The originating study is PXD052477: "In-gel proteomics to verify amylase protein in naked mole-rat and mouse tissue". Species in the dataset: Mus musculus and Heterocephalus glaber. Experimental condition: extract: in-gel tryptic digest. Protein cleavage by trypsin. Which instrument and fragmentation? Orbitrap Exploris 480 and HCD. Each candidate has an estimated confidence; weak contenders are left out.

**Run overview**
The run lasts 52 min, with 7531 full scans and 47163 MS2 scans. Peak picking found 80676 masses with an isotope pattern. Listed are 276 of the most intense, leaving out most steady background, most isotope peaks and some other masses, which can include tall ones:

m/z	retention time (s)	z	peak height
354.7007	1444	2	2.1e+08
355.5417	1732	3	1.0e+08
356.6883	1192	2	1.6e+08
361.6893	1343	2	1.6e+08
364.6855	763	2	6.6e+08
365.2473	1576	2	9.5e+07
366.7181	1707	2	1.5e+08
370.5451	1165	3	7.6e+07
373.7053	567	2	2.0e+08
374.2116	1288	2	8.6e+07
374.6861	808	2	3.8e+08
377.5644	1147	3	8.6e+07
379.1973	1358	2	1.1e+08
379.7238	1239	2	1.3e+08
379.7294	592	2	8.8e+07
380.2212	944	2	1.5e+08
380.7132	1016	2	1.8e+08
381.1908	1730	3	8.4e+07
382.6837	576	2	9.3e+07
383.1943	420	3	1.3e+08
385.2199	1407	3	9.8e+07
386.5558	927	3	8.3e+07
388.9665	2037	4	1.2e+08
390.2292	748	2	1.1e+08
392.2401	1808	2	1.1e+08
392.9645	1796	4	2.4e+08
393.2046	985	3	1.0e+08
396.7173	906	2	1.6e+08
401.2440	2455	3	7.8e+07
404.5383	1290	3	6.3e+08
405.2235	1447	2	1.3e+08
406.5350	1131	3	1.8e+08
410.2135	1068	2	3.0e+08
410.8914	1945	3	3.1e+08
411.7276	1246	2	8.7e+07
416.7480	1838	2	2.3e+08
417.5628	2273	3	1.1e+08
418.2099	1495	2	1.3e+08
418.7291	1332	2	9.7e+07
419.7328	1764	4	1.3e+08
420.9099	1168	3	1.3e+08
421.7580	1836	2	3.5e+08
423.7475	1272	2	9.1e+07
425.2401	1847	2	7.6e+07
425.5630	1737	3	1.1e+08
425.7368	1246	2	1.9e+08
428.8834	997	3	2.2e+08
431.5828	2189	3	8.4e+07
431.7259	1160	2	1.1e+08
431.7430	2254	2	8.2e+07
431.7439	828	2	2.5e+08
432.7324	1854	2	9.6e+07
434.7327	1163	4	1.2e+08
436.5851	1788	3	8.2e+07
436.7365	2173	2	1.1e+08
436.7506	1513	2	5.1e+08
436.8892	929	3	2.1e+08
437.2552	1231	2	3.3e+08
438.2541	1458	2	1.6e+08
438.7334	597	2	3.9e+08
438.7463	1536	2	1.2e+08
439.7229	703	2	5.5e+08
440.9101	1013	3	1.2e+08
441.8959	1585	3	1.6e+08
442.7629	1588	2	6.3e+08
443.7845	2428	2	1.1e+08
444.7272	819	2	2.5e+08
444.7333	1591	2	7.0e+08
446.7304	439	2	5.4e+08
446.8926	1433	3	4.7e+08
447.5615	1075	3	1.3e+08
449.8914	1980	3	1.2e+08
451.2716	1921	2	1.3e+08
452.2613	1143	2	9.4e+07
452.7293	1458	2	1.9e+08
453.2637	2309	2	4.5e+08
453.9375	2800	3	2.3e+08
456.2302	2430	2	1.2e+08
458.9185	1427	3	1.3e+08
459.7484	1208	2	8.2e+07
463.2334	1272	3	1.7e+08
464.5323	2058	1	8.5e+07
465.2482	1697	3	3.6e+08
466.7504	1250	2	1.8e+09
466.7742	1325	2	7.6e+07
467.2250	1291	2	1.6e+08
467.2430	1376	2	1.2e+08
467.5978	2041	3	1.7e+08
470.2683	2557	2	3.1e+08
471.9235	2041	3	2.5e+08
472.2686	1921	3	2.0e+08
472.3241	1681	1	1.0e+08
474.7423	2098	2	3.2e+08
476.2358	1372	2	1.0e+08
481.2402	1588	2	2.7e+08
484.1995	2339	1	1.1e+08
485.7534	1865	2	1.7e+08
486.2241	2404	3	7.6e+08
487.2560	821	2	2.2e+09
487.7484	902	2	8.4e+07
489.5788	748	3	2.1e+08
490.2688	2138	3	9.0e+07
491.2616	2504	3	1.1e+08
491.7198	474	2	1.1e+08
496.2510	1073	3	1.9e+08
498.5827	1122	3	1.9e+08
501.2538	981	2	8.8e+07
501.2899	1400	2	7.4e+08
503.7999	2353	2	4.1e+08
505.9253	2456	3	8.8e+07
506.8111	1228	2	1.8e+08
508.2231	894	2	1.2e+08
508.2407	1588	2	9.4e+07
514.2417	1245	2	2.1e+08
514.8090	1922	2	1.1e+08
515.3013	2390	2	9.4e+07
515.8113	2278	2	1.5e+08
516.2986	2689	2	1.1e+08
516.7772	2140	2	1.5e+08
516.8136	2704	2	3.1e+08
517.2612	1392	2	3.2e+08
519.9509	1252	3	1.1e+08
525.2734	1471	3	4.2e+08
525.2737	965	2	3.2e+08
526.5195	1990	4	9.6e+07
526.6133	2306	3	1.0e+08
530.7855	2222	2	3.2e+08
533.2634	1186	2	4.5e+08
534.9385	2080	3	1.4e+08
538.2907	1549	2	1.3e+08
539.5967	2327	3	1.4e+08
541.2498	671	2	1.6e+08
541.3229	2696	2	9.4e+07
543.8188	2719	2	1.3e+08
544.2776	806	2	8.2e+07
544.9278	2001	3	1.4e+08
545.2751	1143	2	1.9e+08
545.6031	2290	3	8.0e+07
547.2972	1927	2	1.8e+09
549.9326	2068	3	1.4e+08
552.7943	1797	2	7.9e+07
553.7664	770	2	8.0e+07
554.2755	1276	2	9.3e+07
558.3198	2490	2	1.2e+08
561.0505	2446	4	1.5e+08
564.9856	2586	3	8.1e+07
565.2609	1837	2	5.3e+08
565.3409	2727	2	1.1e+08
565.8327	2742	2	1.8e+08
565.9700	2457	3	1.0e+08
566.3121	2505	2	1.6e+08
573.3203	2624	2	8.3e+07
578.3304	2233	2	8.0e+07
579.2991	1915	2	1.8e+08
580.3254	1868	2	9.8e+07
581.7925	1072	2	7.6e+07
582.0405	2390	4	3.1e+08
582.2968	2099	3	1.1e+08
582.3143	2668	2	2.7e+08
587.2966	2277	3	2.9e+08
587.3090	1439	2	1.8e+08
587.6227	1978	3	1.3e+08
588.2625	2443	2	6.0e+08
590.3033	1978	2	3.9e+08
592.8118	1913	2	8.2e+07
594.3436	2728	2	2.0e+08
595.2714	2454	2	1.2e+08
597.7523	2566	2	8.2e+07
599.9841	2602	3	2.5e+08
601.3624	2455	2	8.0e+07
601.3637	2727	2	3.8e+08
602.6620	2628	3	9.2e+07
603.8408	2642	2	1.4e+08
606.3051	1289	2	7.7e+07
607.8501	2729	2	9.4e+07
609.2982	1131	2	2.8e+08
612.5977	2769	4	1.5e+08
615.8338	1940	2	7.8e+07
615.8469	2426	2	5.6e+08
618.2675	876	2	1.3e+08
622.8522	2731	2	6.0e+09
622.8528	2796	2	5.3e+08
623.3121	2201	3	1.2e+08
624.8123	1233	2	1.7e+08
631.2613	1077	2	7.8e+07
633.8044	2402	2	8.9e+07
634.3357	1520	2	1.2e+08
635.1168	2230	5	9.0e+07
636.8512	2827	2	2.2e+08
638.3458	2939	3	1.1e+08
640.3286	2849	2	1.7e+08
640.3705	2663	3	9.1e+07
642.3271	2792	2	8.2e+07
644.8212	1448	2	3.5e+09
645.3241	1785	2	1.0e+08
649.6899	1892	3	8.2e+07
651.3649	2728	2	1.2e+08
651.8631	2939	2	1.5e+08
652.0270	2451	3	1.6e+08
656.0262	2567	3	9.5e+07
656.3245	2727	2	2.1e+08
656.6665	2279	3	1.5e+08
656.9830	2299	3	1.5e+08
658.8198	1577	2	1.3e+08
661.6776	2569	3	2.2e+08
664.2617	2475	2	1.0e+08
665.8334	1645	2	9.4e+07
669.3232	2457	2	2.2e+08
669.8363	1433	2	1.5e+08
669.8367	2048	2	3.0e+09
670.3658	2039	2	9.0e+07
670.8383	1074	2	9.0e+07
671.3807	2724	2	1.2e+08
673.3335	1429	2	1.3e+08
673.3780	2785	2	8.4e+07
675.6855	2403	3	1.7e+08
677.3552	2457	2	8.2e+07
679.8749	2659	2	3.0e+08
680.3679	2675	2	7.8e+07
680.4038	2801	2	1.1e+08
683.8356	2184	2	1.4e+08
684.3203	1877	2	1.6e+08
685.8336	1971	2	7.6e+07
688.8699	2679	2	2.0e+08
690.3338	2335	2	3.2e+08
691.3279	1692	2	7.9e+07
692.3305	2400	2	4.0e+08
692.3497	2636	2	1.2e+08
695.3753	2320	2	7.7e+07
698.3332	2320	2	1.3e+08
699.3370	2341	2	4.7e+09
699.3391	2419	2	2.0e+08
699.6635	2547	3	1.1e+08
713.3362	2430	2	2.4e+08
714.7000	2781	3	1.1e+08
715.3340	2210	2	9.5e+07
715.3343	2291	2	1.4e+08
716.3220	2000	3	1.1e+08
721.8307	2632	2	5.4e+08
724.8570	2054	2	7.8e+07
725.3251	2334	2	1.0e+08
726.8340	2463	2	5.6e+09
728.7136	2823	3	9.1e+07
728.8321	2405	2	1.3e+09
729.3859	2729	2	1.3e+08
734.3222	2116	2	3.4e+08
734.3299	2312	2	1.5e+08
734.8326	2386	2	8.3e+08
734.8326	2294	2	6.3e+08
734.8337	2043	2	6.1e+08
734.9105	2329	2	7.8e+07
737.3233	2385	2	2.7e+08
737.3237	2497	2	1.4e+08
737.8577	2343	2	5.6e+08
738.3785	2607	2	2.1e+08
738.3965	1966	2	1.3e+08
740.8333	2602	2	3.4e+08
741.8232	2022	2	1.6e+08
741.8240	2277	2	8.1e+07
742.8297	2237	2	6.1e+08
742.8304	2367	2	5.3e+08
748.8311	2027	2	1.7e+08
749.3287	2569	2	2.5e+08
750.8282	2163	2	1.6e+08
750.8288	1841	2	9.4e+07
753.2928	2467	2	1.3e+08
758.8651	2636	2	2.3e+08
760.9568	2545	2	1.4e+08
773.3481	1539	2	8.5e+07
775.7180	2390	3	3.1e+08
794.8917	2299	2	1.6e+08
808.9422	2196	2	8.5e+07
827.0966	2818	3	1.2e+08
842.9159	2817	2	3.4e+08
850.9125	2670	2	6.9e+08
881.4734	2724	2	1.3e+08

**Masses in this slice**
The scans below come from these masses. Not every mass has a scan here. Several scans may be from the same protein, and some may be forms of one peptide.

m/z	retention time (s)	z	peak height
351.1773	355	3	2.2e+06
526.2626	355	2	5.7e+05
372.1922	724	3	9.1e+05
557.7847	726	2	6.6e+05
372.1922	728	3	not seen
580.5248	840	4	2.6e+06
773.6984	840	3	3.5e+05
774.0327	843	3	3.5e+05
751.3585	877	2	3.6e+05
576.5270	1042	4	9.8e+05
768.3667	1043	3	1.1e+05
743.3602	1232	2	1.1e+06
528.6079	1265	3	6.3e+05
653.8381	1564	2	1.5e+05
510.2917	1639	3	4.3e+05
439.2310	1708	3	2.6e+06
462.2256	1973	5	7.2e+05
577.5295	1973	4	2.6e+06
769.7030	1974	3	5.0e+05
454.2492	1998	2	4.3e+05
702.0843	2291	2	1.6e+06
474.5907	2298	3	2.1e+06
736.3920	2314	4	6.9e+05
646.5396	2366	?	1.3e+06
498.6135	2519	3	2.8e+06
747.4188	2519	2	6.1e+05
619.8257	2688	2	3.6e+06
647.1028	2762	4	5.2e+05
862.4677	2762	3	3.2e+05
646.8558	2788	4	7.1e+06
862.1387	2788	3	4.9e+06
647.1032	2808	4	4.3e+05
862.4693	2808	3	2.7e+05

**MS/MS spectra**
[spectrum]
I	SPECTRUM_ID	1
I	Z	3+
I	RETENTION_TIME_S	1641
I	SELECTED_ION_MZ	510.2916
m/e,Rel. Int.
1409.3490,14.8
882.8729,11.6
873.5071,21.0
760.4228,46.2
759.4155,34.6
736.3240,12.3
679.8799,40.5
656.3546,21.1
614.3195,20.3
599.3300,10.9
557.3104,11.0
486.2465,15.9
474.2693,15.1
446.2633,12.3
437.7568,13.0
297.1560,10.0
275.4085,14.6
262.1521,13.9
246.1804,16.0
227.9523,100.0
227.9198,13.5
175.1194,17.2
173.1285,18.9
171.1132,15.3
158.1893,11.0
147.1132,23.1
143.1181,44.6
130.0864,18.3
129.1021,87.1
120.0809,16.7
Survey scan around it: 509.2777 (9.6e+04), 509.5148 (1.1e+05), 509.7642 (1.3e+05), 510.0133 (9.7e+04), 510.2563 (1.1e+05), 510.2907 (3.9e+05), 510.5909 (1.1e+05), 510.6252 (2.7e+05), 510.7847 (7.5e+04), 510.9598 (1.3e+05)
Candidate peptides:
1. AVKDELLGEKAEVK (prob. 90%)
Source protein: Nuclear factor 1 C-type (Nfic, P70255, Mus musculus)
Ion assignments: 129.1021 is y1-H2O; 130.0864 is y1-NH3; 143.1181 is a2; 147.1132 is y1; 171.1132 is b2; 246.1804 is y2; 446.2633 is y4; 656.3546 is b6; 679.8799 is y12²⁺; 760.4228 is y7; 873.5071 is y8

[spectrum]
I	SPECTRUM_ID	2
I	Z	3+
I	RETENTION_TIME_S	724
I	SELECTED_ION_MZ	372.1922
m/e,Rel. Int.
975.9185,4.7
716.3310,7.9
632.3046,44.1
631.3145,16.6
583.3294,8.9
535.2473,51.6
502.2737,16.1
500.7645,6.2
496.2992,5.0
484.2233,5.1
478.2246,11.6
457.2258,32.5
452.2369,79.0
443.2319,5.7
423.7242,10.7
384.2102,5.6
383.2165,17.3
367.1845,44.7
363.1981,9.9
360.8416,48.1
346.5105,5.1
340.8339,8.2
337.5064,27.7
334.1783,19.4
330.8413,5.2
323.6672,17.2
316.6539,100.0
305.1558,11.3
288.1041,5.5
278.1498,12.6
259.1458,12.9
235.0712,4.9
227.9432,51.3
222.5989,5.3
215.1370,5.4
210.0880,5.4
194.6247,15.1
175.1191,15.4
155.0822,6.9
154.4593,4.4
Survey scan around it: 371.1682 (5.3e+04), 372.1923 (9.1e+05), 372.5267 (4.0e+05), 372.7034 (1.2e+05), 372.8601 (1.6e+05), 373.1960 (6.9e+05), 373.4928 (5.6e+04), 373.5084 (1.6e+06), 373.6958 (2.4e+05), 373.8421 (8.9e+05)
Candidate peptides:
1. NPGLSEEGRR (prob. 99%)
Source protein: BH3-interacting domain death agonist (GW7_16358, G5BWN8, Heterocephalus glaber)
Ion assignments: 175.1191 is y1; 194.6247 is y3²⁺; 259.1458 is y4²⁺; 323.6672 is y5²⁺; 334.1783 is y9³⁺; 367.1845 is y6²⁺; 423.7242 is y7²⁺; 443.2319 is y8-H2O²⁺; 452.2369 is y8²⁺; 500.7645 is y9²⁺; 716.3310 is y6-NH3

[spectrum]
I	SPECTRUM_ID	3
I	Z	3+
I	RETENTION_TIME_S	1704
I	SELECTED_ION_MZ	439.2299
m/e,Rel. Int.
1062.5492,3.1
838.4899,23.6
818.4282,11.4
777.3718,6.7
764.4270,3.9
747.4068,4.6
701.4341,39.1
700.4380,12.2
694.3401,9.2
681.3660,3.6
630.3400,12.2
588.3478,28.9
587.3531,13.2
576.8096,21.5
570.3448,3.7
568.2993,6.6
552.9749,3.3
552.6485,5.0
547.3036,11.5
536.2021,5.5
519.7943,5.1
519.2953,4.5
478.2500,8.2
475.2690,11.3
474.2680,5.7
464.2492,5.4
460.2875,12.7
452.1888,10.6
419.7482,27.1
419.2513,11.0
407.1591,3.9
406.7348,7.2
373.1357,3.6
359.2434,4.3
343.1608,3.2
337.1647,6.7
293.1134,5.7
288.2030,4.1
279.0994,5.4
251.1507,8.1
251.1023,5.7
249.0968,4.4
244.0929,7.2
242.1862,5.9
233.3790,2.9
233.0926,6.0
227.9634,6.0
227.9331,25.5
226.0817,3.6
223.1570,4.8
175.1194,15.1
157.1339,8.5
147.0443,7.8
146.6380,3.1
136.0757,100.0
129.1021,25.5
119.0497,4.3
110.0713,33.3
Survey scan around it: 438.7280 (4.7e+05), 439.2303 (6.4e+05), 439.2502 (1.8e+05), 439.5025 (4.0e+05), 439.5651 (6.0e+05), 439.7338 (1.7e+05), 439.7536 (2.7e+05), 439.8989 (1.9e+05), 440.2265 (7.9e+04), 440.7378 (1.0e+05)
Candidate peptides:
1. YDAQHLQTALR (prob. 99%)
Source protein: Golgi SNAP receptor complex member 2 (Gosr2, G5BMY3, Heterocephalus glaber)
Ion assignments: 110.0713 is imm H; 136.0757 is imm Y; 175.1194 is y1; 223.1570 is internal HL-CO; 251.1023 is a2; 251.1507 is internal HL; 279.0994 is b2; 288.2030 is y2; 337.1647 is internal AQH; 359.2434 is y3; 419.7482 is y7²⁺; 452.1888 is internal DAQH; 460.2875 is y4; 475.2690 is y8-NH3²⁺; 519.2953 is y9²⁺; 519.7943 is y9²⁺ iso1; 568.2993 is y10-NH3²⁺; 576.8096 is y10²⁺; 588.3478 is y5; 701.4341 is y6; 838.4899 is y7

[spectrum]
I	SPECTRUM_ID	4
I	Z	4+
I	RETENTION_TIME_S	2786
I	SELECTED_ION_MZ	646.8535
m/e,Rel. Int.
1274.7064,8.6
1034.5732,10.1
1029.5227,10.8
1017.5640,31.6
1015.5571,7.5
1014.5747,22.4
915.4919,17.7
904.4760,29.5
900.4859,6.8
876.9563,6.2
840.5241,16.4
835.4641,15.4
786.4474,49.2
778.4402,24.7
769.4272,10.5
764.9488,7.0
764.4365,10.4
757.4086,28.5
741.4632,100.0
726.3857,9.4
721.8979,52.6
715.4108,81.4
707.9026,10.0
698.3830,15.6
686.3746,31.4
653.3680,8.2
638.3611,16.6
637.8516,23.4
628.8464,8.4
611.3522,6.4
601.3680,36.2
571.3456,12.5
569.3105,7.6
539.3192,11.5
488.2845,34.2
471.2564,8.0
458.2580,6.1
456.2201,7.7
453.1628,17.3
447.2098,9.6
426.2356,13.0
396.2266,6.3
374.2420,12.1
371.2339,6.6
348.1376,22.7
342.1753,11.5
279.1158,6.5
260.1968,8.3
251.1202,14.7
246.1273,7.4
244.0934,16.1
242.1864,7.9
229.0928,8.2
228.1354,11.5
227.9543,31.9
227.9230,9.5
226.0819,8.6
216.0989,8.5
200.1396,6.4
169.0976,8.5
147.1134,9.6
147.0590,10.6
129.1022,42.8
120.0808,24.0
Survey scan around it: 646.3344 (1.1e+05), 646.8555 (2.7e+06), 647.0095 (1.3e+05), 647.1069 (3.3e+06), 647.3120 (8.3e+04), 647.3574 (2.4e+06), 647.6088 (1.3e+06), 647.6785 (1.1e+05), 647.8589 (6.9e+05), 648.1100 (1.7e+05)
Candidate peptides:
1. KISELDAFLKEPALNEANLNNLK (prob. 99%)
Source protein: Proteasome activator complex subunit 1 (PSME1, A0A0P6JH20, Heterocephalus glaber)
Ion assignments: 120.0808 is imm F; 129.1022 is y1-H2O; 147.1134 is y1; 169.0976 is internal PA; 200.1396 is internal LN-CO; 216.0989 is internal NE-CO; 226.0819 is internal NE-H2O; 228.1354 is internal LN; 229.0928 is internal NN; 242.1864 is b2; 244.0934 is internal NE; 260.1968 is y2; 342.1753 is internal NLN; 374.2420 is y3; 396.2266 is internal PALN; 426.2356 is internal KEPA; 456.2201 is internal NLNN; 458.2580 is b4; 471.2564 is y4-NH3; 488.2845 is y4; 571.3456 is b5; 601.3680 is y5; 628.8464 is b11-H2O²⁺; 637.8516 is b11²⁺; 686.3746 is b6; 698.3830 is y6-NH3; 715.4108 is y6; 721.8979 is b13²⁺; 757.4086 is b7; 769.4272 is y7-NH3; 778.4402 is b14²⁺; 786.4474 is y7; 835.4641 is b15²⁺; 904.4760 is b8; 915.4919 is y8; 1017.5640 is b9; 1029.5227 is y9; 1274.7064 is b11

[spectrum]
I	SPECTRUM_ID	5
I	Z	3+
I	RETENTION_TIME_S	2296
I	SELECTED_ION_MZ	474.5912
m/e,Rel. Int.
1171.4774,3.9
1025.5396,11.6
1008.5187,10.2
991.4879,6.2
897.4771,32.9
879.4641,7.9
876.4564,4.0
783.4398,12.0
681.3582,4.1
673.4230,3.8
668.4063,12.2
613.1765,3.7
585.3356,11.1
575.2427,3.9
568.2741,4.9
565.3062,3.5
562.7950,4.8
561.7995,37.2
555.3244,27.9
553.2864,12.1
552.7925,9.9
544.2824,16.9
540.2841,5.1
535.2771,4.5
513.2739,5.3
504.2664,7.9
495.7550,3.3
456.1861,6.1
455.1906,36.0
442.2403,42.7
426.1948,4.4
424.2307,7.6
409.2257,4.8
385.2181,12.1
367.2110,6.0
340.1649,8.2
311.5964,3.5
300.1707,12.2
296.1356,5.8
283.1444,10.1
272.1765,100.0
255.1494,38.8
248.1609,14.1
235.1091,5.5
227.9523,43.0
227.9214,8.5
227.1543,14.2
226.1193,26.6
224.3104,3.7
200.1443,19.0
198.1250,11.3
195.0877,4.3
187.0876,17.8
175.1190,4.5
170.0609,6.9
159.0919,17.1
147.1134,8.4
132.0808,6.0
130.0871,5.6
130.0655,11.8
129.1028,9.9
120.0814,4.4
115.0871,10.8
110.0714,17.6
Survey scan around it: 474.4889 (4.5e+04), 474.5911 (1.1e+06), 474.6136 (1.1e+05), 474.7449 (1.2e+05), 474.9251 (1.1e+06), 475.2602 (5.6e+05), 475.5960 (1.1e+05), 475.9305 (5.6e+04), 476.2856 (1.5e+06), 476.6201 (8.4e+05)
Candidate peptides:
1. WIPQNDLLGHTK (prob. 99%)
Source protein: UDP-glucuronosyltransferase (LOC101713242, A0AAX6QLR3, Heterocephalus glaber)
Ion assignments: 110.0714 is imm H; 129.1028 is y1-H2O; 130.0871 is y1-NH3; 147.1134 is y1; 159.0919 is imm W; 195.0877 is internal GH; 198.1250 is internal PQ-CO; 226.1193 is internal PQ; 248.1609 is y2; 272.1765 is a2; 296.1356 is internal GHT; 300.1707 is b2; 367.2110 is y3-H2O; 385.2181 is y3; 424.2307 is y4-H2O; 442.2403 is y4; 455.1906 is internal PQND; 504.2664 is y9-H2O²⁺; 513.2739 is y9²⁺; 552.7925 is y10-H2O²⁺; 553.2864 is y10-NH3²⁺; 555.3244 is y5; 561.7995 is y10²⁺; 568.2741 is internal PQNDL; 668.4063 is y6; 681.3582 is internal PQNDLL; 783.4398 is y7; 879.4641 is y8-H2O; 897.4771 is y8; 1008.5187 is y9-NH3; 1025.5396 is y9

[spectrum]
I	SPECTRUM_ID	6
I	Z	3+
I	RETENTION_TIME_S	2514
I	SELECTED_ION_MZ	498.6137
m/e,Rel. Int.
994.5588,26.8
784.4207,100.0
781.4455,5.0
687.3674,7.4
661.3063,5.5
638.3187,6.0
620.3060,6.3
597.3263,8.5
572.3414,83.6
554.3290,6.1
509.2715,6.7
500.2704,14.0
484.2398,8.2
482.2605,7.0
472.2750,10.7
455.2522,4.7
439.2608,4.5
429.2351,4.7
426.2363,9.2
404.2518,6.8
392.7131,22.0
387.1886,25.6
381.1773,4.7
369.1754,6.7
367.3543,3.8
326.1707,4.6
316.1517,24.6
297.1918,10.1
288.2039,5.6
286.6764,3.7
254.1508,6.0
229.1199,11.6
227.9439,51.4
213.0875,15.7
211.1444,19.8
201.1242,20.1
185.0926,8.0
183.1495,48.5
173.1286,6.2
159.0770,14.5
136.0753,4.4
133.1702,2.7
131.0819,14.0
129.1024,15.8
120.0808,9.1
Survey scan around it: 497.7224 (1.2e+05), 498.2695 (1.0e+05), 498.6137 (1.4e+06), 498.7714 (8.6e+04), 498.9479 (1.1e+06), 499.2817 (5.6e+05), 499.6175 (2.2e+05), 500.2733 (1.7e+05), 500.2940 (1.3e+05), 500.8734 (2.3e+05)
Candidate peptides:
1. ASLDIPIPDPAKEK (prob. 99%)
Source protein: Proteasome activator complex subunit 1 (PSME1, A0A0P6JH20, Heterocephalus glaber)
Ion assignments: 129.1024 is y1-H2O; 131.0819 is a2; 159.0770 is b2; 173.1286 is internal SL-CO; 183.1495 is internal IP-CO; 185.0926 is internal PD-CO; 201.1242 is internal SL; 211.1444 is internal IP; 213.0875 is internal PD; 229.1199 is internal LD; 254.1508 is b3-H2O; 286.6764 is y5²⁺; 297.1918 is internal PAK; 316.1517 is internal SLD; 326.1707 is internal DIP; 369.1754 is b4-H2O; 381.1773 is internal PDPA; 387.1886 is b4; 392.7131 is y7²⁺; 404.2518 is y3; 426.2363 is internal PAKE; 429.2351 is internal SLDI; 472.2750 is a5; 482.2605 is b5-H2O; 500.2704 is b5; 509.2715 is internal PDPAK; 554.3290 is y10²⁺; 572.3414 is y5; 597.3263 is b6; 638.3187 is internal PDPAKE; 687.3674 is y6; 784.4207 is y7; 994.5588 is y9

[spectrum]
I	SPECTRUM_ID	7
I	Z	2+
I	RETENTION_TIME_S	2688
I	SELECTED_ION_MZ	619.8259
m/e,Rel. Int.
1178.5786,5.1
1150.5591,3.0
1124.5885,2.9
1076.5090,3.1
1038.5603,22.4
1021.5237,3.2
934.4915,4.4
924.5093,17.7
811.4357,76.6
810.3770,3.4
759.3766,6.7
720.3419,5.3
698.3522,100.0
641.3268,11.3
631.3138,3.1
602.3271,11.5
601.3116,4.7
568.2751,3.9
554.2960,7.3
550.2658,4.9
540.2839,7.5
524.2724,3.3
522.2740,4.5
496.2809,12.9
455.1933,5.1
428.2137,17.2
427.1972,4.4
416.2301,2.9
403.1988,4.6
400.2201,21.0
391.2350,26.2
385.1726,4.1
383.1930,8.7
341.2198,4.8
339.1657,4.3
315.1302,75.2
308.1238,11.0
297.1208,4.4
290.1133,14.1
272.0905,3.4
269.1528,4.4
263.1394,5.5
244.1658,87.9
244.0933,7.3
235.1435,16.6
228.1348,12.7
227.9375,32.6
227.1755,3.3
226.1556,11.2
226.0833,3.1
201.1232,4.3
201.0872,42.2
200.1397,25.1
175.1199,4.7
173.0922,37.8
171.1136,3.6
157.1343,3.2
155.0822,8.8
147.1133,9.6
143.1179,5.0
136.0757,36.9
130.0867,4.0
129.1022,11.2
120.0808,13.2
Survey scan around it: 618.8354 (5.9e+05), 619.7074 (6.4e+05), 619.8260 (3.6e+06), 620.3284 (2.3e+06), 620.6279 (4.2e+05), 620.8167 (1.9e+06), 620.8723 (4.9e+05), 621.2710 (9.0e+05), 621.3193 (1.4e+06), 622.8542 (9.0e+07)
Candidate peptides:
1. AENLLGSYFPK (prob. 99%)
Source protein: Proteasome activator complex subunit 1 (PSME1, A0A0P6JH20, Heterocephalus glaber)
Ion assignments: 120.0808 is imm F; 129.1022 is y1-H2O; 130.0867 is y1-NH3; 136.0757 is imm Y; 143.1179 is internal LG-CO; 147.1133 is y1; 171.1136 is internal LG; 173.0922 is a2; 200.1397 is internal NL-CO; 201.0872 is b2; 226.0833 is internal EN-H2O; 226.1556 is y2-H2O; 227.1755 is internal LL; 228.1348 is internal NL; 244.0933 is internal EN; 244.1658 is y2; 290.1133 is internal GSY-H2O; 297.1208 is b3-H2O; 308.1238 is internal GSY; 315.1302 is b3; 341.2198 is internal NLL; 391.2350 is y3; 400.2201 is a4; 428.2137 is b4; 455.1933 is internal GSYF; 524.2724 is b5-NH3; 554.2960 is y4; 641.3268 is y5; 698.3522 is y6; 811.4357 is y7; 924.5093 is y8; 1038.5603 is y9

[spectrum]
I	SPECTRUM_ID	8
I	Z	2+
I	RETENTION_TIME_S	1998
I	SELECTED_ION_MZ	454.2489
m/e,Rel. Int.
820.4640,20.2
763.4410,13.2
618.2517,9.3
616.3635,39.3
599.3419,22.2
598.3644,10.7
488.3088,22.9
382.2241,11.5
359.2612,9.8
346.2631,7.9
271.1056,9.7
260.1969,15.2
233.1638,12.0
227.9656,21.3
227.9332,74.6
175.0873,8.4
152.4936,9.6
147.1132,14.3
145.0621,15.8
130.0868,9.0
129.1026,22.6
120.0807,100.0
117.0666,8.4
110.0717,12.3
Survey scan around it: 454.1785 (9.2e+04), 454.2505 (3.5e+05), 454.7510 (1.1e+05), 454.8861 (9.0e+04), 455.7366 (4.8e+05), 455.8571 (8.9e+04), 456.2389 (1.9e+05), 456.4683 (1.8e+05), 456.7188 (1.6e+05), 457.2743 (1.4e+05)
Candidate peptides:
1. SGFQEVLK (prob. 99%)
Source protein: Peroxisome assembly protein 26 isoform X1 (Pex26, A0AAX6NVA0, Heterocephalus glaber)
Ion assignments: 117.0666 is a2; 120.0807 is imm F; 129.1026 is y1-H2O; 130.0868 is y1-NH3; 145.0621 is b2; 147.1132 is y1; 260.1969 is y2; 359.2612 is y3; 382.2241 is y6²⁺; 488.3088 is y4; 598.3644 is y5-H2O; 599.3419 is y5-NH3; 616.3635 is y5; 763.4410 is y6; 820.4640 is y7

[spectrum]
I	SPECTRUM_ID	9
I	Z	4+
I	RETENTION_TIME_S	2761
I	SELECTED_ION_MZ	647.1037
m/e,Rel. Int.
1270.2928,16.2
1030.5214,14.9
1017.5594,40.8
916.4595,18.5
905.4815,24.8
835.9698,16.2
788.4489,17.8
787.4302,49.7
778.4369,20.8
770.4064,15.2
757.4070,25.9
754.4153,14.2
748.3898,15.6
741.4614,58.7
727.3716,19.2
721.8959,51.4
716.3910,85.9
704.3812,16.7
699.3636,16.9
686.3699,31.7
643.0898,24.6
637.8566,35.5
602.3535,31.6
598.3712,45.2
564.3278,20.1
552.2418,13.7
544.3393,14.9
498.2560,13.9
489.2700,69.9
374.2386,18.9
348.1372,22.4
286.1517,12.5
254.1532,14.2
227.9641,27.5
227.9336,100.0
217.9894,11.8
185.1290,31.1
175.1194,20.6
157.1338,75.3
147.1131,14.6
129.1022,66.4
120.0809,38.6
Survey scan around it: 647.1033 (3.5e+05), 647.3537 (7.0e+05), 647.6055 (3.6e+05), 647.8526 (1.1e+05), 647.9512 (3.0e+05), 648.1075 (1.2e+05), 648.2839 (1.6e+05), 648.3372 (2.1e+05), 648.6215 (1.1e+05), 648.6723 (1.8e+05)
Compared with scan 4, this peptide measures about 1.00 Da heavier. The peaks in common include scan 4's b6, b7, b9, b11²⁺, b13²⁺, b14²⁺, y1 and y3. Shifted by that mass: scan 4's y7 to 787.4302, y9 to 1030.5214.
Candidate peptides:
1. KISELDAFLKEPALNEANLN(deam)NLK (prob. 95%)
Source protein: Proteasome activator complex subunit 1 (PSME1, A0A0P6JH20, Heterocephalus glaber)
Ion assignments: 120.0809 is imm F; 129.1022 is y1-H2O; 147.1131 is y1; 157.1338 is internal AL-CO; 185.1290 is internal AL; 374.2386 is y3; 489.2700 is y4; 564.3278 is b10-H2O²⁺; 602.3535 is y5; 637.8566 is b11²⁺; 686.3699 is b6; 699.3636 is y6-NH3; 716.3910 is y6; 721.8959 is b13²⁺; 757.4070 is b7; 770.4064 is y7-NH3; 778.4369 is b14²⁺; 787.4302 is y7; 1017.5594 is b9; 1030.5214 is y9

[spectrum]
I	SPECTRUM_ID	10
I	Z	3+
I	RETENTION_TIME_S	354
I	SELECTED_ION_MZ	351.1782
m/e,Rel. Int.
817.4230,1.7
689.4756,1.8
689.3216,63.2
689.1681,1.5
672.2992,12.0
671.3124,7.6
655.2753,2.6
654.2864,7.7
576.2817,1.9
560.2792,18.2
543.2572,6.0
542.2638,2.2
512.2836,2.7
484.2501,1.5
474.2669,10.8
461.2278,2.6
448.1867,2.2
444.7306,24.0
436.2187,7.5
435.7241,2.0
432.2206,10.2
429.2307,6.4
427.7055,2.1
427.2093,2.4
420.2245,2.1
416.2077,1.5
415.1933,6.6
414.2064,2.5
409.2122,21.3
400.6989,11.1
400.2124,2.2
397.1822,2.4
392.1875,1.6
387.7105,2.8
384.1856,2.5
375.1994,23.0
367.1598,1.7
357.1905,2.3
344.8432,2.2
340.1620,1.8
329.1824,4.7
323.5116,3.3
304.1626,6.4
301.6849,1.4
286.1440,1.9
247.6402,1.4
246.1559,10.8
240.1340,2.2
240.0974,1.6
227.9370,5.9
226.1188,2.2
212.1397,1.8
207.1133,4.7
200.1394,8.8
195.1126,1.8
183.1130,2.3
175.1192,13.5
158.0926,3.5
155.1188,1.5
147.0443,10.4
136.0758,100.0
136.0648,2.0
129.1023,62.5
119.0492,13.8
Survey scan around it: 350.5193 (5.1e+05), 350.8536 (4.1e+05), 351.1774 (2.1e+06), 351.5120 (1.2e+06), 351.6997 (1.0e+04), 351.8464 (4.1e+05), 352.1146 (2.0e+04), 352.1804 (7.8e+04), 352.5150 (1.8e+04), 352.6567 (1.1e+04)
Candidate peptides:
1. YAKEQQER (prob. 99%)
Source protein: Golgi SNAP receptor complex member 2 (Gosr2, G5BMY3, Heterocephalus glaber)
Ion assignments: 136.0758 is imm Y; 158.0926 is y1-NH3; 175.1192 is y1; 200.1394 is internal AK; 207.1133 is a2; 304.1626 is y2; 329.1824 is internal AKE; 400.6989 is y6-NH3²⁺; 409.2122 is y6²⁺; 414.2064 is y3-H2O; 415.1933 is y3-NH3; 432.2206 is y3; 435.7241 is y7-H2O²⁺; 436.2187 is y7-NH3²⁺; 444.7306 is y7²⁺; 542.2638 is y4-H2O; 543.2572 is y4-NH3; 560.2792 is y4; 671.3124 is y5-H2O; 672.2992 is y5-NH3; 689.3216 is y5; 817.4230 is y6
Another precursor seems to contribute: KM(ox)GDKVEAR [z=3] - 246.1559 is y2; 375.1994 is y3; 448.1867 is b4; 474.2669 is y4; 576.2817 is b5

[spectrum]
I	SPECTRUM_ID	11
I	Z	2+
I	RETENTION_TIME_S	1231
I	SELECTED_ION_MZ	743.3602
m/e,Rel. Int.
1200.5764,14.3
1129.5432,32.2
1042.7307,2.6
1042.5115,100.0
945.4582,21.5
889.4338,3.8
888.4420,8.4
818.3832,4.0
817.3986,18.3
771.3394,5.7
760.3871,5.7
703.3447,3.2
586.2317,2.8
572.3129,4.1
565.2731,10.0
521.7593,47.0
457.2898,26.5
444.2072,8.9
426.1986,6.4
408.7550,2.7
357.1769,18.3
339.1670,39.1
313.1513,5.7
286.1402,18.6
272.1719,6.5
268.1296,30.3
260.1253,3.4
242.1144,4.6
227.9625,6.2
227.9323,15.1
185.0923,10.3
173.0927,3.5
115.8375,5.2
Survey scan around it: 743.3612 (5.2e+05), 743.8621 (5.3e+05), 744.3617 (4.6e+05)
Candidate peptides:
1. (ac)-AATASPGAGGMDGKPR (prob. 99%)
Source protein: Mitochondrial 2-oxoglutarate/malate carrier protein (Slc25a11, G5BW99, Heterocephalus glaber)
Ion assignments: 173.0927 is internal AT; 185.0923 is b2; 242.1144 is internal SPG; 260.1253 is internal TAS; 268.1296 is b3-H2O; 272.1719 is y2; 286.1402 is b3; 313.1513 is internal ASPG; 339.1670 is b4-H2O; 357.1769 is b4; 426.1986 is b5-H2O; 444.2072 is b5; 457.2898 is y4; 521.7593 is y11²⁺; 565.2731 is y12²⁺; 572.3129 is y5; 817.3986 is y8; 888.4420 is y9; 945.4582 is y10; 1042.5115 is y11; 1129.5432 is y12; 1200.5764 is y13

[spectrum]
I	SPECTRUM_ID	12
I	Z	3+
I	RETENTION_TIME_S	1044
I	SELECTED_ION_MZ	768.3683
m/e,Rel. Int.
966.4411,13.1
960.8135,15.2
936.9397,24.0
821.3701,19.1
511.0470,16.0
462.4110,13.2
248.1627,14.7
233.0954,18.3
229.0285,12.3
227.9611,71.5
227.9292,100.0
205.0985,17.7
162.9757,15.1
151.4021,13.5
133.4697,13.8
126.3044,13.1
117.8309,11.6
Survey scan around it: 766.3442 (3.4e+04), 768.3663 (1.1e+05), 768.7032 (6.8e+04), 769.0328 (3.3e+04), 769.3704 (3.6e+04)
Candidate peptides:
1. TMVVHEKEDDLGKGGNEESTK (prob. 60%)
Source protein: Superoxide dismutase [Cu-Zn] (SOD1, A0A0P6JIA7, Heterocephalus glaber), if the peptide is right
Ion assignments: 205.0985 is a2; 233.0954 is b2; 248.1627 is y2; 821.3701 is y8; 936.9397 is y17²⁺

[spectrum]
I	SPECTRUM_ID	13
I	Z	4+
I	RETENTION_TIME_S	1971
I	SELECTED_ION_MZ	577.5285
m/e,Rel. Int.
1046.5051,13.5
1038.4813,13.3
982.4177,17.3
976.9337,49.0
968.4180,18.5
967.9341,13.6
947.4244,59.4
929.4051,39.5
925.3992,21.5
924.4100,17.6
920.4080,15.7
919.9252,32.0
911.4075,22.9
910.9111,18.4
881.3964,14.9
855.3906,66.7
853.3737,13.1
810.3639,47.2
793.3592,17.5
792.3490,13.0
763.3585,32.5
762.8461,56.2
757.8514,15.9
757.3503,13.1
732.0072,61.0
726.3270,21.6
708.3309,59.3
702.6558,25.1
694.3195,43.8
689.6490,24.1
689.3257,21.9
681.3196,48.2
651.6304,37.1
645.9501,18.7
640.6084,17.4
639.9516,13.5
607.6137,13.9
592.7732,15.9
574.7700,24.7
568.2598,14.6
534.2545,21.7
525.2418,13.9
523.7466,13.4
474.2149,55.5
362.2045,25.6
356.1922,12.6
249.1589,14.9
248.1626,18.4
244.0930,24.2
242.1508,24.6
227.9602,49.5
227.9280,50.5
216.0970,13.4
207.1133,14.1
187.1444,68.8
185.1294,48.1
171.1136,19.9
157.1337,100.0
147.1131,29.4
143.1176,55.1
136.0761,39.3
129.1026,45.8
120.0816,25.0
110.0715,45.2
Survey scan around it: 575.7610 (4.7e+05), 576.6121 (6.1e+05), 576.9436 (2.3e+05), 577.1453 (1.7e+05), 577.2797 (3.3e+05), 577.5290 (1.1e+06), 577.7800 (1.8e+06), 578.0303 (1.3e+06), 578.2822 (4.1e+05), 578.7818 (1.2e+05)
Candidate peptides:
1. IAGLNEGQHGFHVHEFGDNTK (prob. 99%)
Source protein: Superoxide dismutase [Cu-Zn] (SOD1, A0A0P6JIA7, Heterocephalus glaber)
Ion assignments: 110.0715 is imm H; 120.0816 is imm F; 129.1026 is y1-H2O; 143.1176 is internal GL-CO; 147.1131 is y1; 157.1337 is a2; 171.1136 is internal GL; 185.1294 is b2; 216.0970 is internal NT; 242.1508 is b3; 244.0930 is internal NE; 248.1626 is y2; 356.1922 is internal AGLN; 362.2045 is y3; 474.2149 is y8²⁺; 523.7466 is y9²⁺; 534.2545 is y5; 651.6304 is y17³⁺; 681.3196 is y6; 689.3257 is y18³⁺; 694.3195 is y12²⁺; 708.3309 is y19³⁺; 732.0072 is y20³⁺; 762.8461 is y13²⁺; 792.3490 is y7-H2O; 810.3639 is y7; 855.3906 is y15²⁺; 910.9111 is y16-H2O²⁺; 911.4075 is y16-NH3²⁺; 919.9252 is y16²⁺; 929.4051 is y8-H2O; 947.4244 is y8; 967.9341 is y17-H2O²⁺; 968.4180 is y17-NH3²⁺; 976.9337 is y17²⁺; 1046.5051 is y9

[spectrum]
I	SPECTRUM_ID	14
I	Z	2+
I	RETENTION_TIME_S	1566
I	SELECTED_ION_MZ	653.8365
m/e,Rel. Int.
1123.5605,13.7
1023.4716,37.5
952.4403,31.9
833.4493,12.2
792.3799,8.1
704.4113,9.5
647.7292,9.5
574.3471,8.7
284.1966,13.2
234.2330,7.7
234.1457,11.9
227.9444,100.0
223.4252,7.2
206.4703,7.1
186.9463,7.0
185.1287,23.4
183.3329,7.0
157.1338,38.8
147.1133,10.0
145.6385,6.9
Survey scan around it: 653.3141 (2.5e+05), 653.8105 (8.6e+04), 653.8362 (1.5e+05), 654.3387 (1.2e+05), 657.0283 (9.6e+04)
Candidate peptides:
1. AIVAGDQNVEYK (prob. 90%)
Source protein: Four and a half LIM domains protein 1 (Fhl1, P97447, Mus musculus)
Ion assignments: 147.1133 is y1; 157.1338 is a2; 185.1287 is b2; 284.1966 is b3; 952.4403 is y8; 1023.4716 is y9

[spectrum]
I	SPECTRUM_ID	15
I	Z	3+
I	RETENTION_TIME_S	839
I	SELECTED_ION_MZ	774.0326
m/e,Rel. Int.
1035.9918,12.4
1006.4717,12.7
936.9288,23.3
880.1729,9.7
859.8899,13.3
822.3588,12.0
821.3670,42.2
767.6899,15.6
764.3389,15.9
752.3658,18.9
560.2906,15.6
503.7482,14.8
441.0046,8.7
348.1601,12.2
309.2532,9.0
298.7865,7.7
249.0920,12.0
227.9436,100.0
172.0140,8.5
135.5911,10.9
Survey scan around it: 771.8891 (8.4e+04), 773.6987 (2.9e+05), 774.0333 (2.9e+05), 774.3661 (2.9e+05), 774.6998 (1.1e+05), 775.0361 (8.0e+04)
Candidate peptides:
1. TM(ox)VVHEKEDDLGKGGNEESTK selected as M+1 (prob. 90%)
Source protein: Superoxide dismutase [Cu-Zn] (SOD1, A0A0P6JIA7, Heterocephalus glaber)
Ion assignments: 249.0920 is b2; 348.1601 is b3; 503.7482 is y10²⁺; 560.2906 is y11²⁺; 752.3658 is p-CH4SO³⁺; 764.3389 is y7; 767.6899 is p-H2O³⁺; 821.3670 is y8; 859.8899 is y16-NH3²⁺; 936.9288 is y17²⁺; 1006.4717 is y10; 1035.9918 is y19²⁺

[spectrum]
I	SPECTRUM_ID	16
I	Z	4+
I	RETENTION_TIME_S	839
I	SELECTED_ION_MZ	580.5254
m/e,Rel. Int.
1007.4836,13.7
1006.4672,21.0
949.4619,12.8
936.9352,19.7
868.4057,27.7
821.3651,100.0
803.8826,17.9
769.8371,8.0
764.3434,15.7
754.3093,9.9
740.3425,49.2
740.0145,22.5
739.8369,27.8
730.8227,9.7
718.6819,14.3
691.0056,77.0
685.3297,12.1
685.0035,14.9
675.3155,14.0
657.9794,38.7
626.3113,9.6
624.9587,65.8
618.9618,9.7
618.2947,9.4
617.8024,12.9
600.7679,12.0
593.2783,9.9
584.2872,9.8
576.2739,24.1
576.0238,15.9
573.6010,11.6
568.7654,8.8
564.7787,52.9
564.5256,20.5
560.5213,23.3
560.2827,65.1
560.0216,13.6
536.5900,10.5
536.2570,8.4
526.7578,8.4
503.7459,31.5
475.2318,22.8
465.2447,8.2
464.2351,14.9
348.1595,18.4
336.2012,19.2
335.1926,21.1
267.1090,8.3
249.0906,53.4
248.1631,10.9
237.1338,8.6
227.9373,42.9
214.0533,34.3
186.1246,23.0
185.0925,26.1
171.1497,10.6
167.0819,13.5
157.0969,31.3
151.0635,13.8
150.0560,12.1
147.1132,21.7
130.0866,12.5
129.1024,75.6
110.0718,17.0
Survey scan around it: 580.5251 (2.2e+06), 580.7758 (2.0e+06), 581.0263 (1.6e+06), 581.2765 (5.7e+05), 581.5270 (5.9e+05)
Candidate peptides:
1. TM(ox)VVHEKEDDLGKGGNEESTK (prob. 99%)
Source protein: Superoxide dismutase [Cu-Zn] (SOD1, A0A0P6JIA7, Heterocephalus glaber)
Ion assignments: 110.0718 is imm H; 129.1024 is y1-H2O; 130.0866 is y1-NH3; 147.1132 is y1; 185.0925 is b2-CH4SO; 186.1246 is internal GK; 237.1338 is internal VH; 248.1631 is y2; 249.0906 is b2; 267.1090 is internal HE; 335.1926 is y3; 336.2012 is internal VVH; 348.1595 is b3; 464.2351 is y4; 465.2447 is internal VVHE; 475.2318 is y9²⁺; 503.7459 is y10²⁺; 536.2570 is y15³⁺; 536.5900 is y15³⁺ iso1; 560.2827 is y11²⁺; 564.5256 is p-CH4SO⁴⁺; 564.7787 is p-CH4SO⁴⁺ iso1; 576.0238 is p-H2O⁴⁺; 576.2739 is b16³⁺; 584.2872 is b5; 593.2783 is y5; 600.7679 is b10²⁺; 617.8024 is y12²⁺; 624.9587 is y17³⁺; 657.9794 is y18³⁺; 675.3155 is y13²⁺; 691.0056 is y19³⁺; 730.8227 is y14-H2O²⁺; 739.8369 is y14²⁺; 740.0145 is y20³⁺; 740.3425 is y20³⁺ iso1; 764.3434 is y7; 803.8826 is y15²⁺; 821.3651 is y8; 868.4057 is y16²⁺; 936.9352 is y17²⁺; 949.4619 is y9

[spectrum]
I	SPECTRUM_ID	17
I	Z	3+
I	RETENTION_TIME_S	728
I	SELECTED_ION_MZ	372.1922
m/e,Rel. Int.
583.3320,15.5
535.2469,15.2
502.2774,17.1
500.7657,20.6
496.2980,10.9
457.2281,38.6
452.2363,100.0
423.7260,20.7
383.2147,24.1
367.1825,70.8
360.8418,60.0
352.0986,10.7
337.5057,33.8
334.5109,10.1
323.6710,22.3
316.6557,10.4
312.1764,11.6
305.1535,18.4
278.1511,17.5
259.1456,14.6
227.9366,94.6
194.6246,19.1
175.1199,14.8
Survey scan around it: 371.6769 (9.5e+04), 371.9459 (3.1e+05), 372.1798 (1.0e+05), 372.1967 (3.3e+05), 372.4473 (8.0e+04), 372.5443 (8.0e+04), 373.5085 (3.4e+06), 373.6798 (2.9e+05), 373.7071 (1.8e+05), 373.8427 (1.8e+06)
The same precursor as scan 2 and at about the same time. The peaks in common include that scan's y1, y3²⁺, y4²⁺, y5²⁺, y6²⁺, y7²⁺, y8²⁺ and y9²⁺.
Candidate peptides:
1. NPGLSEEGRR (prob. 99%)
Source protein: BH3-interacting domain death agonist (GW7_16358, G5BWN8, Heterocephalus glaber)
Ion assignments: 175.1199 is y1; 194.6246 is y3²⁺; 259.1456 is y4²⁺; 323.6710 is y5²⁺; 367.1825 is y6²⁺; 423.7260 is y7²⁺; 452.2363 is y8²⁺; 500.7657 is y9²⁺

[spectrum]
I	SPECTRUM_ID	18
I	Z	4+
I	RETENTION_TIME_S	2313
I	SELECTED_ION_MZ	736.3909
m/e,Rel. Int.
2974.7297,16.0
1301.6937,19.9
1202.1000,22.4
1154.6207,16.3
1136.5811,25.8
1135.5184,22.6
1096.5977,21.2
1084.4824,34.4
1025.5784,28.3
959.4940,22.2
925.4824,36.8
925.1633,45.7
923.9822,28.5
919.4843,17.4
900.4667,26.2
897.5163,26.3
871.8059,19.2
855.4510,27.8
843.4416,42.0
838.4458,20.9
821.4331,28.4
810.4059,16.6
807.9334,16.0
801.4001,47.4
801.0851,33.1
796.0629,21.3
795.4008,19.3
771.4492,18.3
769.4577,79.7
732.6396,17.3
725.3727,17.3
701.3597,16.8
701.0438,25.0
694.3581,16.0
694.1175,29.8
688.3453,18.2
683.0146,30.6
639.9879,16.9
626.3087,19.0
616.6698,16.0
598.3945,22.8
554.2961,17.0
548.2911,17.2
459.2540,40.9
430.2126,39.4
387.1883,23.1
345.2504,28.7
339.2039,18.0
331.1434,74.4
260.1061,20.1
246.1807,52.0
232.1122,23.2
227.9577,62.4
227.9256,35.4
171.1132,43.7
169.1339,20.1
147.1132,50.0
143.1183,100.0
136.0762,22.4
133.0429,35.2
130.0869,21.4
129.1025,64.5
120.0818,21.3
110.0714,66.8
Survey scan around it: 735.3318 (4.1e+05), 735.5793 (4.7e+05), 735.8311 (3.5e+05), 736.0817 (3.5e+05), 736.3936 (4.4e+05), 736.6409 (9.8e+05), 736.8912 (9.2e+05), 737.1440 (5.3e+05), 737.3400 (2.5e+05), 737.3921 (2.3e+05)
Candidate peptides:
1. AVC(cam)VLKGDGPVHGTIHFEQQGNGPVVVK (prob. 99%)
Source protein: Superoxide dismutase [Cu-Zn] (SOD1, A0A0P6JIA7, Heterocephalus glaber)
Ion assignments: 110.0714 is imm H; 120.0818 is imm F; 129.1025 is y1-H2O; 130.0869 is y1-NH3; 133.0429 is imm C(cam); 143.1183 is a2; 147.1132 is y1; 171.1132 is b2; 232.1122 is internal VC(cam)-CO; 246.1807 is y2; 260.1061 is internal VC(cam); 331.1434 is b3; 345.2504 is y3; 430.2126 is b4; 598.3945 is y6; 639.9879 is b18³⁺; 725.3727 is b20³⁺; 769.4577 is y8; 801.4001 is b23³⁺; 821.4331 is b16²⁺; 838.4458 is y24³⁺; 843.4416 is b8; 855.4510 is y16²⁺; 897.5163 is y9; 900.4667 is b9; 923.9822 is y17²⁺; 959.4940 is b18²⁺; 1025.5784 is y10; 1096.5977 is b11; 1136.5811 is y22²⁺; 1154.6207 is y11; 1301.6937 is y12

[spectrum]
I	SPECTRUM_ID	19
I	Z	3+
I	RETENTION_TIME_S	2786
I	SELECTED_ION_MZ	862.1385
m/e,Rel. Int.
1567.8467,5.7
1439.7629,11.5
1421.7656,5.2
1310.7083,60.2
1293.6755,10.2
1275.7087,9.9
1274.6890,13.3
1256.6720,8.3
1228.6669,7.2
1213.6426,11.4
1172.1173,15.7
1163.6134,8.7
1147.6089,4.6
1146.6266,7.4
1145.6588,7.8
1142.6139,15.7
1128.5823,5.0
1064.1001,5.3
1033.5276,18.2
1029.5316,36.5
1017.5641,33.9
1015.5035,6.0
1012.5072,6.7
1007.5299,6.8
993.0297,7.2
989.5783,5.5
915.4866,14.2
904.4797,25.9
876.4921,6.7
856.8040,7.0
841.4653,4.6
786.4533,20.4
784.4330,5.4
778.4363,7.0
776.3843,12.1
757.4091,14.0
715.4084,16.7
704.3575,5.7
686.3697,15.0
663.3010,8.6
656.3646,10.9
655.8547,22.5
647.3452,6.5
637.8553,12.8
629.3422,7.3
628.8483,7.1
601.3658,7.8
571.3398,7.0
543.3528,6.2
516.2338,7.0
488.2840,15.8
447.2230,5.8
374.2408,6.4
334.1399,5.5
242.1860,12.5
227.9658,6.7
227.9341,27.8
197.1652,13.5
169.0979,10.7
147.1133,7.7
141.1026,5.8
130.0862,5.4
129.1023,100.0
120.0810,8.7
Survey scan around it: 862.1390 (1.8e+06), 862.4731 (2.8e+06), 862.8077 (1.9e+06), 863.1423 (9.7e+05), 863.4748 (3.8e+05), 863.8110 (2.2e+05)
The same neutral mass as scan 4, at another charge and at about the same time. The peaks in common include that scan's y1, y3, y4, y5, y6, y7, y8 and y9.
Candidate peptides:
1. KISELDAFLKEPALNEANLNNLK (prob. 99%)
Source protein: Proteasome activator complex subunit 1 (PSME1, A0A0P6JH20, Heterocephalus glaber)
Ion assignments: 120.0810 is imm F; 129.1023 is y1-H2O; 130.0862 is y1-NH3; 141.1026 is internal PA-CO; 147.1133 is y1; 169.0979 is internal PA; 242.1860 is b2; 334.1399 is internal DAF; 374.2408 is y3; 447.2230 is internal LDAF; 488.2840 is y4; 543.3528 is a5; 571.3398 is b5; 601.3658 is y5; 628.8483 is b11-H2O²⁺; 629.3422 is b11-NH3²⁺; 637.8553 is b11²⁺; 647.3452 is y12-NH3²⁺; 655.8547 is y12²⁺; 686.3697 is b6; 715.4084 is y6; 757.4091 is b7; 778.4363 is b14²⁺; 784.4330 is y14²⁺; 786.4533 is y7; 904.4797 is b8; 915.4866 is y8; 1007.5299 is y18²⁺; 1012.5072 is y9-NH3; 1017.5641 is b9; 1029.5316 is y9; 1128.5823 is y20²⁺; 1142.6139 is y10; 1145.6588 is b10; 1163.6134 is y21-NH3²⁺; 1172.1173 is y21²⁺; 1213.6426 is y11; 1228.6669 is y22²⁺; 1256.6720 is b11-H2O; 1274.6890 is b11; 1293.6755 is y12-NH3; 1310.7083 is y12; 1421.7656 is y13-H2O; 1439.7629 is y13; 1567.8467 is y14

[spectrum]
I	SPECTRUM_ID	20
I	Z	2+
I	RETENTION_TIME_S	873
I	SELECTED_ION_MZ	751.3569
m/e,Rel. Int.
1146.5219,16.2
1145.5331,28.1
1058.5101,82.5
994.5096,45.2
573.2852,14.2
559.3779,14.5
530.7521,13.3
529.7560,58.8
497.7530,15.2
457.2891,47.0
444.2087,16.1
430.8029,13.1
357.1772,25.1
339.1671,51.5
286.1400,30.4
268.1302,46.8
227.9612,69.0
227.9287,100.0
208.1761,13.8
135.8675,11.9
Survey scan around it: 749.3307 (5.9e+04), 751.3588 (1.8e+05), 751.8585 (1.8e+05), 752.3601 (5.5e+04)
Relative to scan 11, this peptide measures about 15.99 Da heavier. Shared peaks include scan 11's b3, b4, b5 and y4. Shifted by that mass, divided by the ion's charge: that scan's y11 to 1058.5101, y11²⁺ to 529.7560, y12 to 1145.5331.
Candidate peptides:
1. (ac)-AATASPGAGGM(ox)DGKPR (prob. 90%)
Source protein: Mitochondrial 2-oxoglutarate/malate carrier protein (Slc25a11, G5BW99, Heterocephalus glaber)
Ion assignments: 268.1302 is b3-H2O; 286.1400 is b3; 339.1671 is b4-H2O; 357.1772 is b4; 444.2087 is b5; 457.2891 is y4; 529.7560 is y11²⁺; 994.5096 is y11-CH4SO; 1058.5101 is y11; 1145.5331 is y12

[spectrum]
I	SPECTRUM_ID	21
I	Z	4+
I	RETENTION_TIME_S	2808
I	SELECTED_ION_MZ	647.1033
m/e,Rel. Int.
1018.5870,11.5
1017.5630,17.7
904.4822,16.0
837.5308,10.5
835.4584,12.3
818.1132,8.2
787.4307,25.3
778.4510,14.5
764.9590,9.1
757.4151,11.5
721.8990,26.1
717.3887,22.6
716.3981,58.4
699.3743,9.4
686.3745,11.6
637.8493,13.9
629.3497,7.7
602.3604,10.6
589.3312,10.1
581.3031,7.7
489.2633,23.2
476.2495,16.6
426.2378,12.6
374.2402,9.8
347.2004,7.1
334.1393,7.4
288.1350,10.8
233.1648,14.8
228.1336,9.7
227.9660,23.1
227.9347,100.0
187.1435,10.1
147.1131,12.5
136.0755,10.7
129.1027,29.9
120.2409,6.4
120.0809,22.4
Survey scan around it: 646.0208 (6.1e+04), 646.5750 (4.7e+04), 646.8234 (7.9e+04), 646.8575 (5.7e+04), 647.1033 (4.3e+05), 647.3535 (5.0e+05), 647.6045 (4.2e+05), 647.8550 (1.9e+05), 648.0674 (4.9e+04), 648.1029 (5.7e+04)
Same precursor as scan 9. Recurring here: that scan's b13²⁺, b14²⁺, y1, y3, y4, y5, y6 and y7.
Candidate peptides:
1. KISELDAFLKEPALNEANLN(deam)NLK (prob. 90%)
2. KISELDAFLKEPALNEANLNN(deam)LK (prob. 5%)
Too few site-determining ions to place the modification firmly.
Source protein: Proteasome activator complex subunit 1 (PSME1, A0A0P6JH20, Heterocephalus glaber)
Ion assignments (first sequence): 120.0809 is imm F; 129.1027 is y1-H2O; 147.1131 is y1; 228.1336 is internal LN; 334.1393 is internal DAF; 374.2402 is y3; 426.2378 is internal KEPA; 489.2633 is y4; 602.3604 is y5; 629.3497 is b11-NH3²⁺; 637.8493 is b11²⁺; 686.3745 is b6; 699.3743 is y6-NH3; 716.3981 is y6; 721.8990 is b13²⁺; 757.4151 is b7; 778.4510 is b14²⁺; 787.4307 is y7; 835.4584 is b15²⁺; 904.4822 is b8; 1017.5630 is b9

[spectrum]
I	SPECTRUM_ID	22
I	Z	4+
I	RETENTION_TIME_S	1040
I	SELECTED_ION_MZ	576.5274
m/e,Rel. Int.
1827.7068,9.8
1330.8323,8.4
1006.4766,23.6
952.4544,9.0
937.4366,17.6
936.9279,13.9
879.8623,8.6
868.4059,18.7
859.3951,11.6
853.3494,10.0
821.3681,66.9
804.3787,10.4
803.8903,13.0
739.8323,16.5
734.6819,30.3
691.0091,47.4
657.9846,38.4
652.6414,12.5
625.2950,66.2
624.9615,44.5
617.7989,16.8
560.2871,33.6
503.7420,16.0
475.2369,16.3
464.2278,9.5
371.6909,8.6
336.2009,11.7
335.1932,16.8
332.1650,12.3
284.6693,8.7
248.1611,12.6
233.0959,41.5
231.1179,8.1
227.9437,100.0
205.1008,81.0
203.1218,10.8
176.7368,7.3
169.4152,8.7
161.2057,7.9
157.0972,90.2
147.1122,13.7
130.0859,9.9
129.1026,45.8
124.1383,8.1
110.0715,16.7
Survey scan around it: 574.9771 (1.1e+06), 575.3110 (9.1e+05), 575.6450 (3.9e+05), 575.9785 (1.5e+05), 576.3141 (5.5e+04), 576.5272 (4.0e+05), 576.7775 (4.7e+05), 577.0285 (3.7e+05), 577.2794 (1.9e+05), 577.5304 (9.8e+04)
Relative to scan 16, the neutral mass is about 15.99 Da lighter. Shared peaks include that scan's y12²⁺, y14²⁺, y15²⁺, y16²⁺, y17²⁺, y17³⁺, y18³⁺ and y19³⁺. Moved by the same mass, divided by the ion's charge: scan 16's b2 to 233.0959, b3 to 332.1650, y20³⁺ to 734.6819.
Candidate peptides:
1. TMVVHEKEDDLGKGGNEESTK (prob. 99%)
Source protein: Superoxide dismutase [Cu-Zn] (SOD1, A0A0P6JIA7, Heterocephalus glaber)
Ion assignments: 110.0715 is imm H; 129.1026 is y1-H2O; 130.0859 is y1-NH3; 147.1122 is y1; 203.1218 is internal MV-CO; 205.1008 is a2; 231.1179 is internal MV; 233.0959 is b2; 248.1611 is y2; 332.1650 is b3; 335.1932 is y3; 336.2009 is internal VVH; 464.2278 is y4; 475.2369 is y9²⁺; 503.7420 is y10²⁺; 560.2871 is y11²⁺; 617.7989 is y12²⁺; 624.9615 is y17³⁺; 625.2950 is y17³⁺ iso1; 657.9846 is y18³⁺; 691.0091 is y19³⁺; 734.6819 is y20³⁺; 739.8323 is y14²⁺; 803.8903 is y15²⁺; 821.3681 is y8; 859.3951 is y16-H2O²⁺; 868.4059 is y16²⁺; 936.9279 is y17²⁺; 937.4366 is b8-NH3; 1006.4766 is y10

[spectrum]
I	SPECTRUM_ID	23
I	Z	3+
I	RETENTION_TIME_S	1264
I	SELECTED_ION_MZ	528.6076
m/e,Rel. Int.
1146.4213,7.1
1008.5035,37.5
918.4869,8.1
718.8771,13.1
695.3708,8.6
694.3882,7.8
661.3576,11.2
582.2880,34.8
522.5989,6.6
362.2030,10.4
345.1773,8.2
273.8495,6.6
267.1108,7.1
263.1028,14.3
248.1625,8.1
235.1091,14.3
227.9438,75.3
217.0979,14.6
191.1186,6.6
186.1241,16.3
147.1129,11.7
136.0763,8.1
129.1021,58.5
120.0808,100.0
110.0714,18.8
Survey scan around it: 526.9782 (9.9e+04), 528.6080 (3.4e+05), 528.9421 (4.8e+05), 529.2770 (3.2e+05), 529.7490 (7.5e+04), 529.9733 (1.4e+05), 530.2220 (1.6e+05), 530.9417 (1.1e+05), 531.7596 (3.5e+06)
Candidate peptides:
1. FDGKKPDTLGYNTK (prob. 99%)
Source protein: UDP-glucuronosyltransferase (LOC101713242, A0AAX6QLR3, Heterocephalus glaber)
Ion assignments: 120.0808 is imm F; 129.1021 is y1-H2O; 136.0763 is imm Y; 147.1129 is y1; 186.1241 is internal GK; 235.1091 is a2; 248.1625 is y2; 263.1028 is b2; 345.1773 is y3-NH3; 362.2030 is y3; 522.5989 is p-H2O³⁺; 582.2880 is y5; 661.3576 is y12²⁺; 695.3708 is y6; 718.8771 is y13²⁺; 1008.5035 is y9

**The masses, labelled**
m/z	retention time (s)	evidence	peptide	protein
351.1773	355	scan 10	YAKEQQER	Gosr2
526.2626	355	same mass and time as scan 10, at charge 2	YAKEQQER	Gosr2
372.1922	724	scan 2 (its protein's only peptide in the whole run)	NPGLSEEGRR	BH3-interacting domain death agonist (G5BWN8) (rests on one peptide)
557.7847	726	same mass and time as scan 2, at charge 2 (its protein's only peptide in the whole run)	NPGLSEEGRR	BH3-interacting domain death agonist (G5BWN8) (rests on one peptide)
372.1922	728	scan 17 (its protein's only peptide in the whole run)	NPGLSEEGRR	BH3-interacting domain death agonist (G5BWN8) (rests on one peptide)
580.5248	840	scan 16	TM(ox)VVHEKEDDLGKGGNEESTK	SOD1
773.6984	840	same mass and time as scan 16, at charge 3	TM(ox)VVHEKEDDLGKGGNEESTK	SOD1
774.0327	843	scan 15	TM(ox)VVHEKEDDLGKGGNEESTK selected as M+1	SOD1
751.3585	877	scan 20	(ac)-AATASPGAGGM(ox)DGKPR	Slc25a11
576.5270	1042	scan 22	TMVVHEKEDDLGKGGNEESTK	SOD1
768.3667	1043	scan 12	TMVVHEKEDDLGKGGNEESTK (uncertain)	SOD1, if the peptide is right
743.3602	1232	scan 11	(ac)-AATASPGAGGMDGKPR	Slc25a11
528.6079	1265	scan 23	FDGKKPDTLGYNTK	UDP-glucuronosyltransferase (A0AAX6QLR3)
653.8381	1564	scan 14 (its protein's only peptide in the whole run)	AIVAGDQNVEYK	Fhl1 (rests on one peptide)
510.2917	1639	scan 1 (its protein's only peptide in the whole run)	AVKDELLGEKAEVK	Nfic (rests on one peptide)
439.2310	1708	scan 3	YDAQHLQTALR	Gosr2
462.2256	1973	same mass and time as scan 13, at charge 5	IAGLNEGQHGFHVHEFGDNTK	SOD1
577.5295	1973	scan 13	IAGLNEGQHGFHVHEFGDNTK	SOD1
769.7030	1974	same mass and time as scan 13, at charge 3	IAGLNEGQHGFHVHEFGDNTK	SOD1
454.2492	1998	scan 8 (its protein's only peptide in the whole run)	SGFQEVLK	Pex26 (rests on one peptide)
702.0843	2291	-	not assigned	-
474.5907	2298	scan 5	WIPQNDLLGHTK	UDP-glucuronosyltransferase (A0AAX6QLR3)
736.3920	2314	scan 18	AVC(cam)VLKGDGPVHGTIHFEQQGNGPVVVK	SOD1
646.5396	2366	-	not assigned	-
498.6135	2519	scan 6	ASLDIPIPDPAKEK	PSME1
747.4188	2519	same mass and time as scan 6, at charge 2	ASLDIPIPDPAKEK	PSME1
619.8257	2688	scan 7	AENLLGSYFPK	PSME1
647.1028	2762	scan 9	KISELDAFLKEPALNEANLN(deam)NLK	PSME1
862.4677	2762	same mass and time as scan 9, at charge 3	KISELDAFLKEPALNEANLN(deam)NLK	PSME1
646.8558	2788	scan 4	KISELDAFLKEPALNEANLNNLK	PSME1
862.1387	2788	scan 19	KISELDAFLKEPALNEANLNNLK	PSME1
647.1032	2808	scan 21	KISELDAFLKEPALNEANLN(deam)NLK (site uncertain)	PSME1
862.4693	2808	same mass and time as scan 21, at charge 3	KISELDAFLKEPALNEANLN(deam)NLK (site uncertain)	PSME1

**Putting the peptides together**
- Scans 3 and 10: 2 peptides of Golgi SNAP receptor complex member 2 (Gosr2, G5BMY3, Heterocephalus glaber). These scans cover residues 75-85 and 92-99 of its 212 residues.
- Scans 4, 6, 7, 9, 19 and 21: 3 peptides of Proteasome activator complex subunit 1 (PSME1, A0A0P6JH20, Heterocephalus glaber). These scans cover residues 25-72 of its 249 residues.
- Scans 5 and 23: 2 peptides of UDP-glucuronosyltransferase (LOC101713242, A0AAX6QLR3, Heterocephalus glaber). These scans cover residues 341-354 and 358-369 of its 531 residues.
- Scans 13, 15, 16, 18 and 22: 3 peptides of Superoxide dismutase [Cu-Zn] (SOD1, A0A0P6JIA7, Heterocephalus glaber). These scans cover residues 5-32, 35-55 and 116-136 of its 153 residues. Scan 12 may belong here too.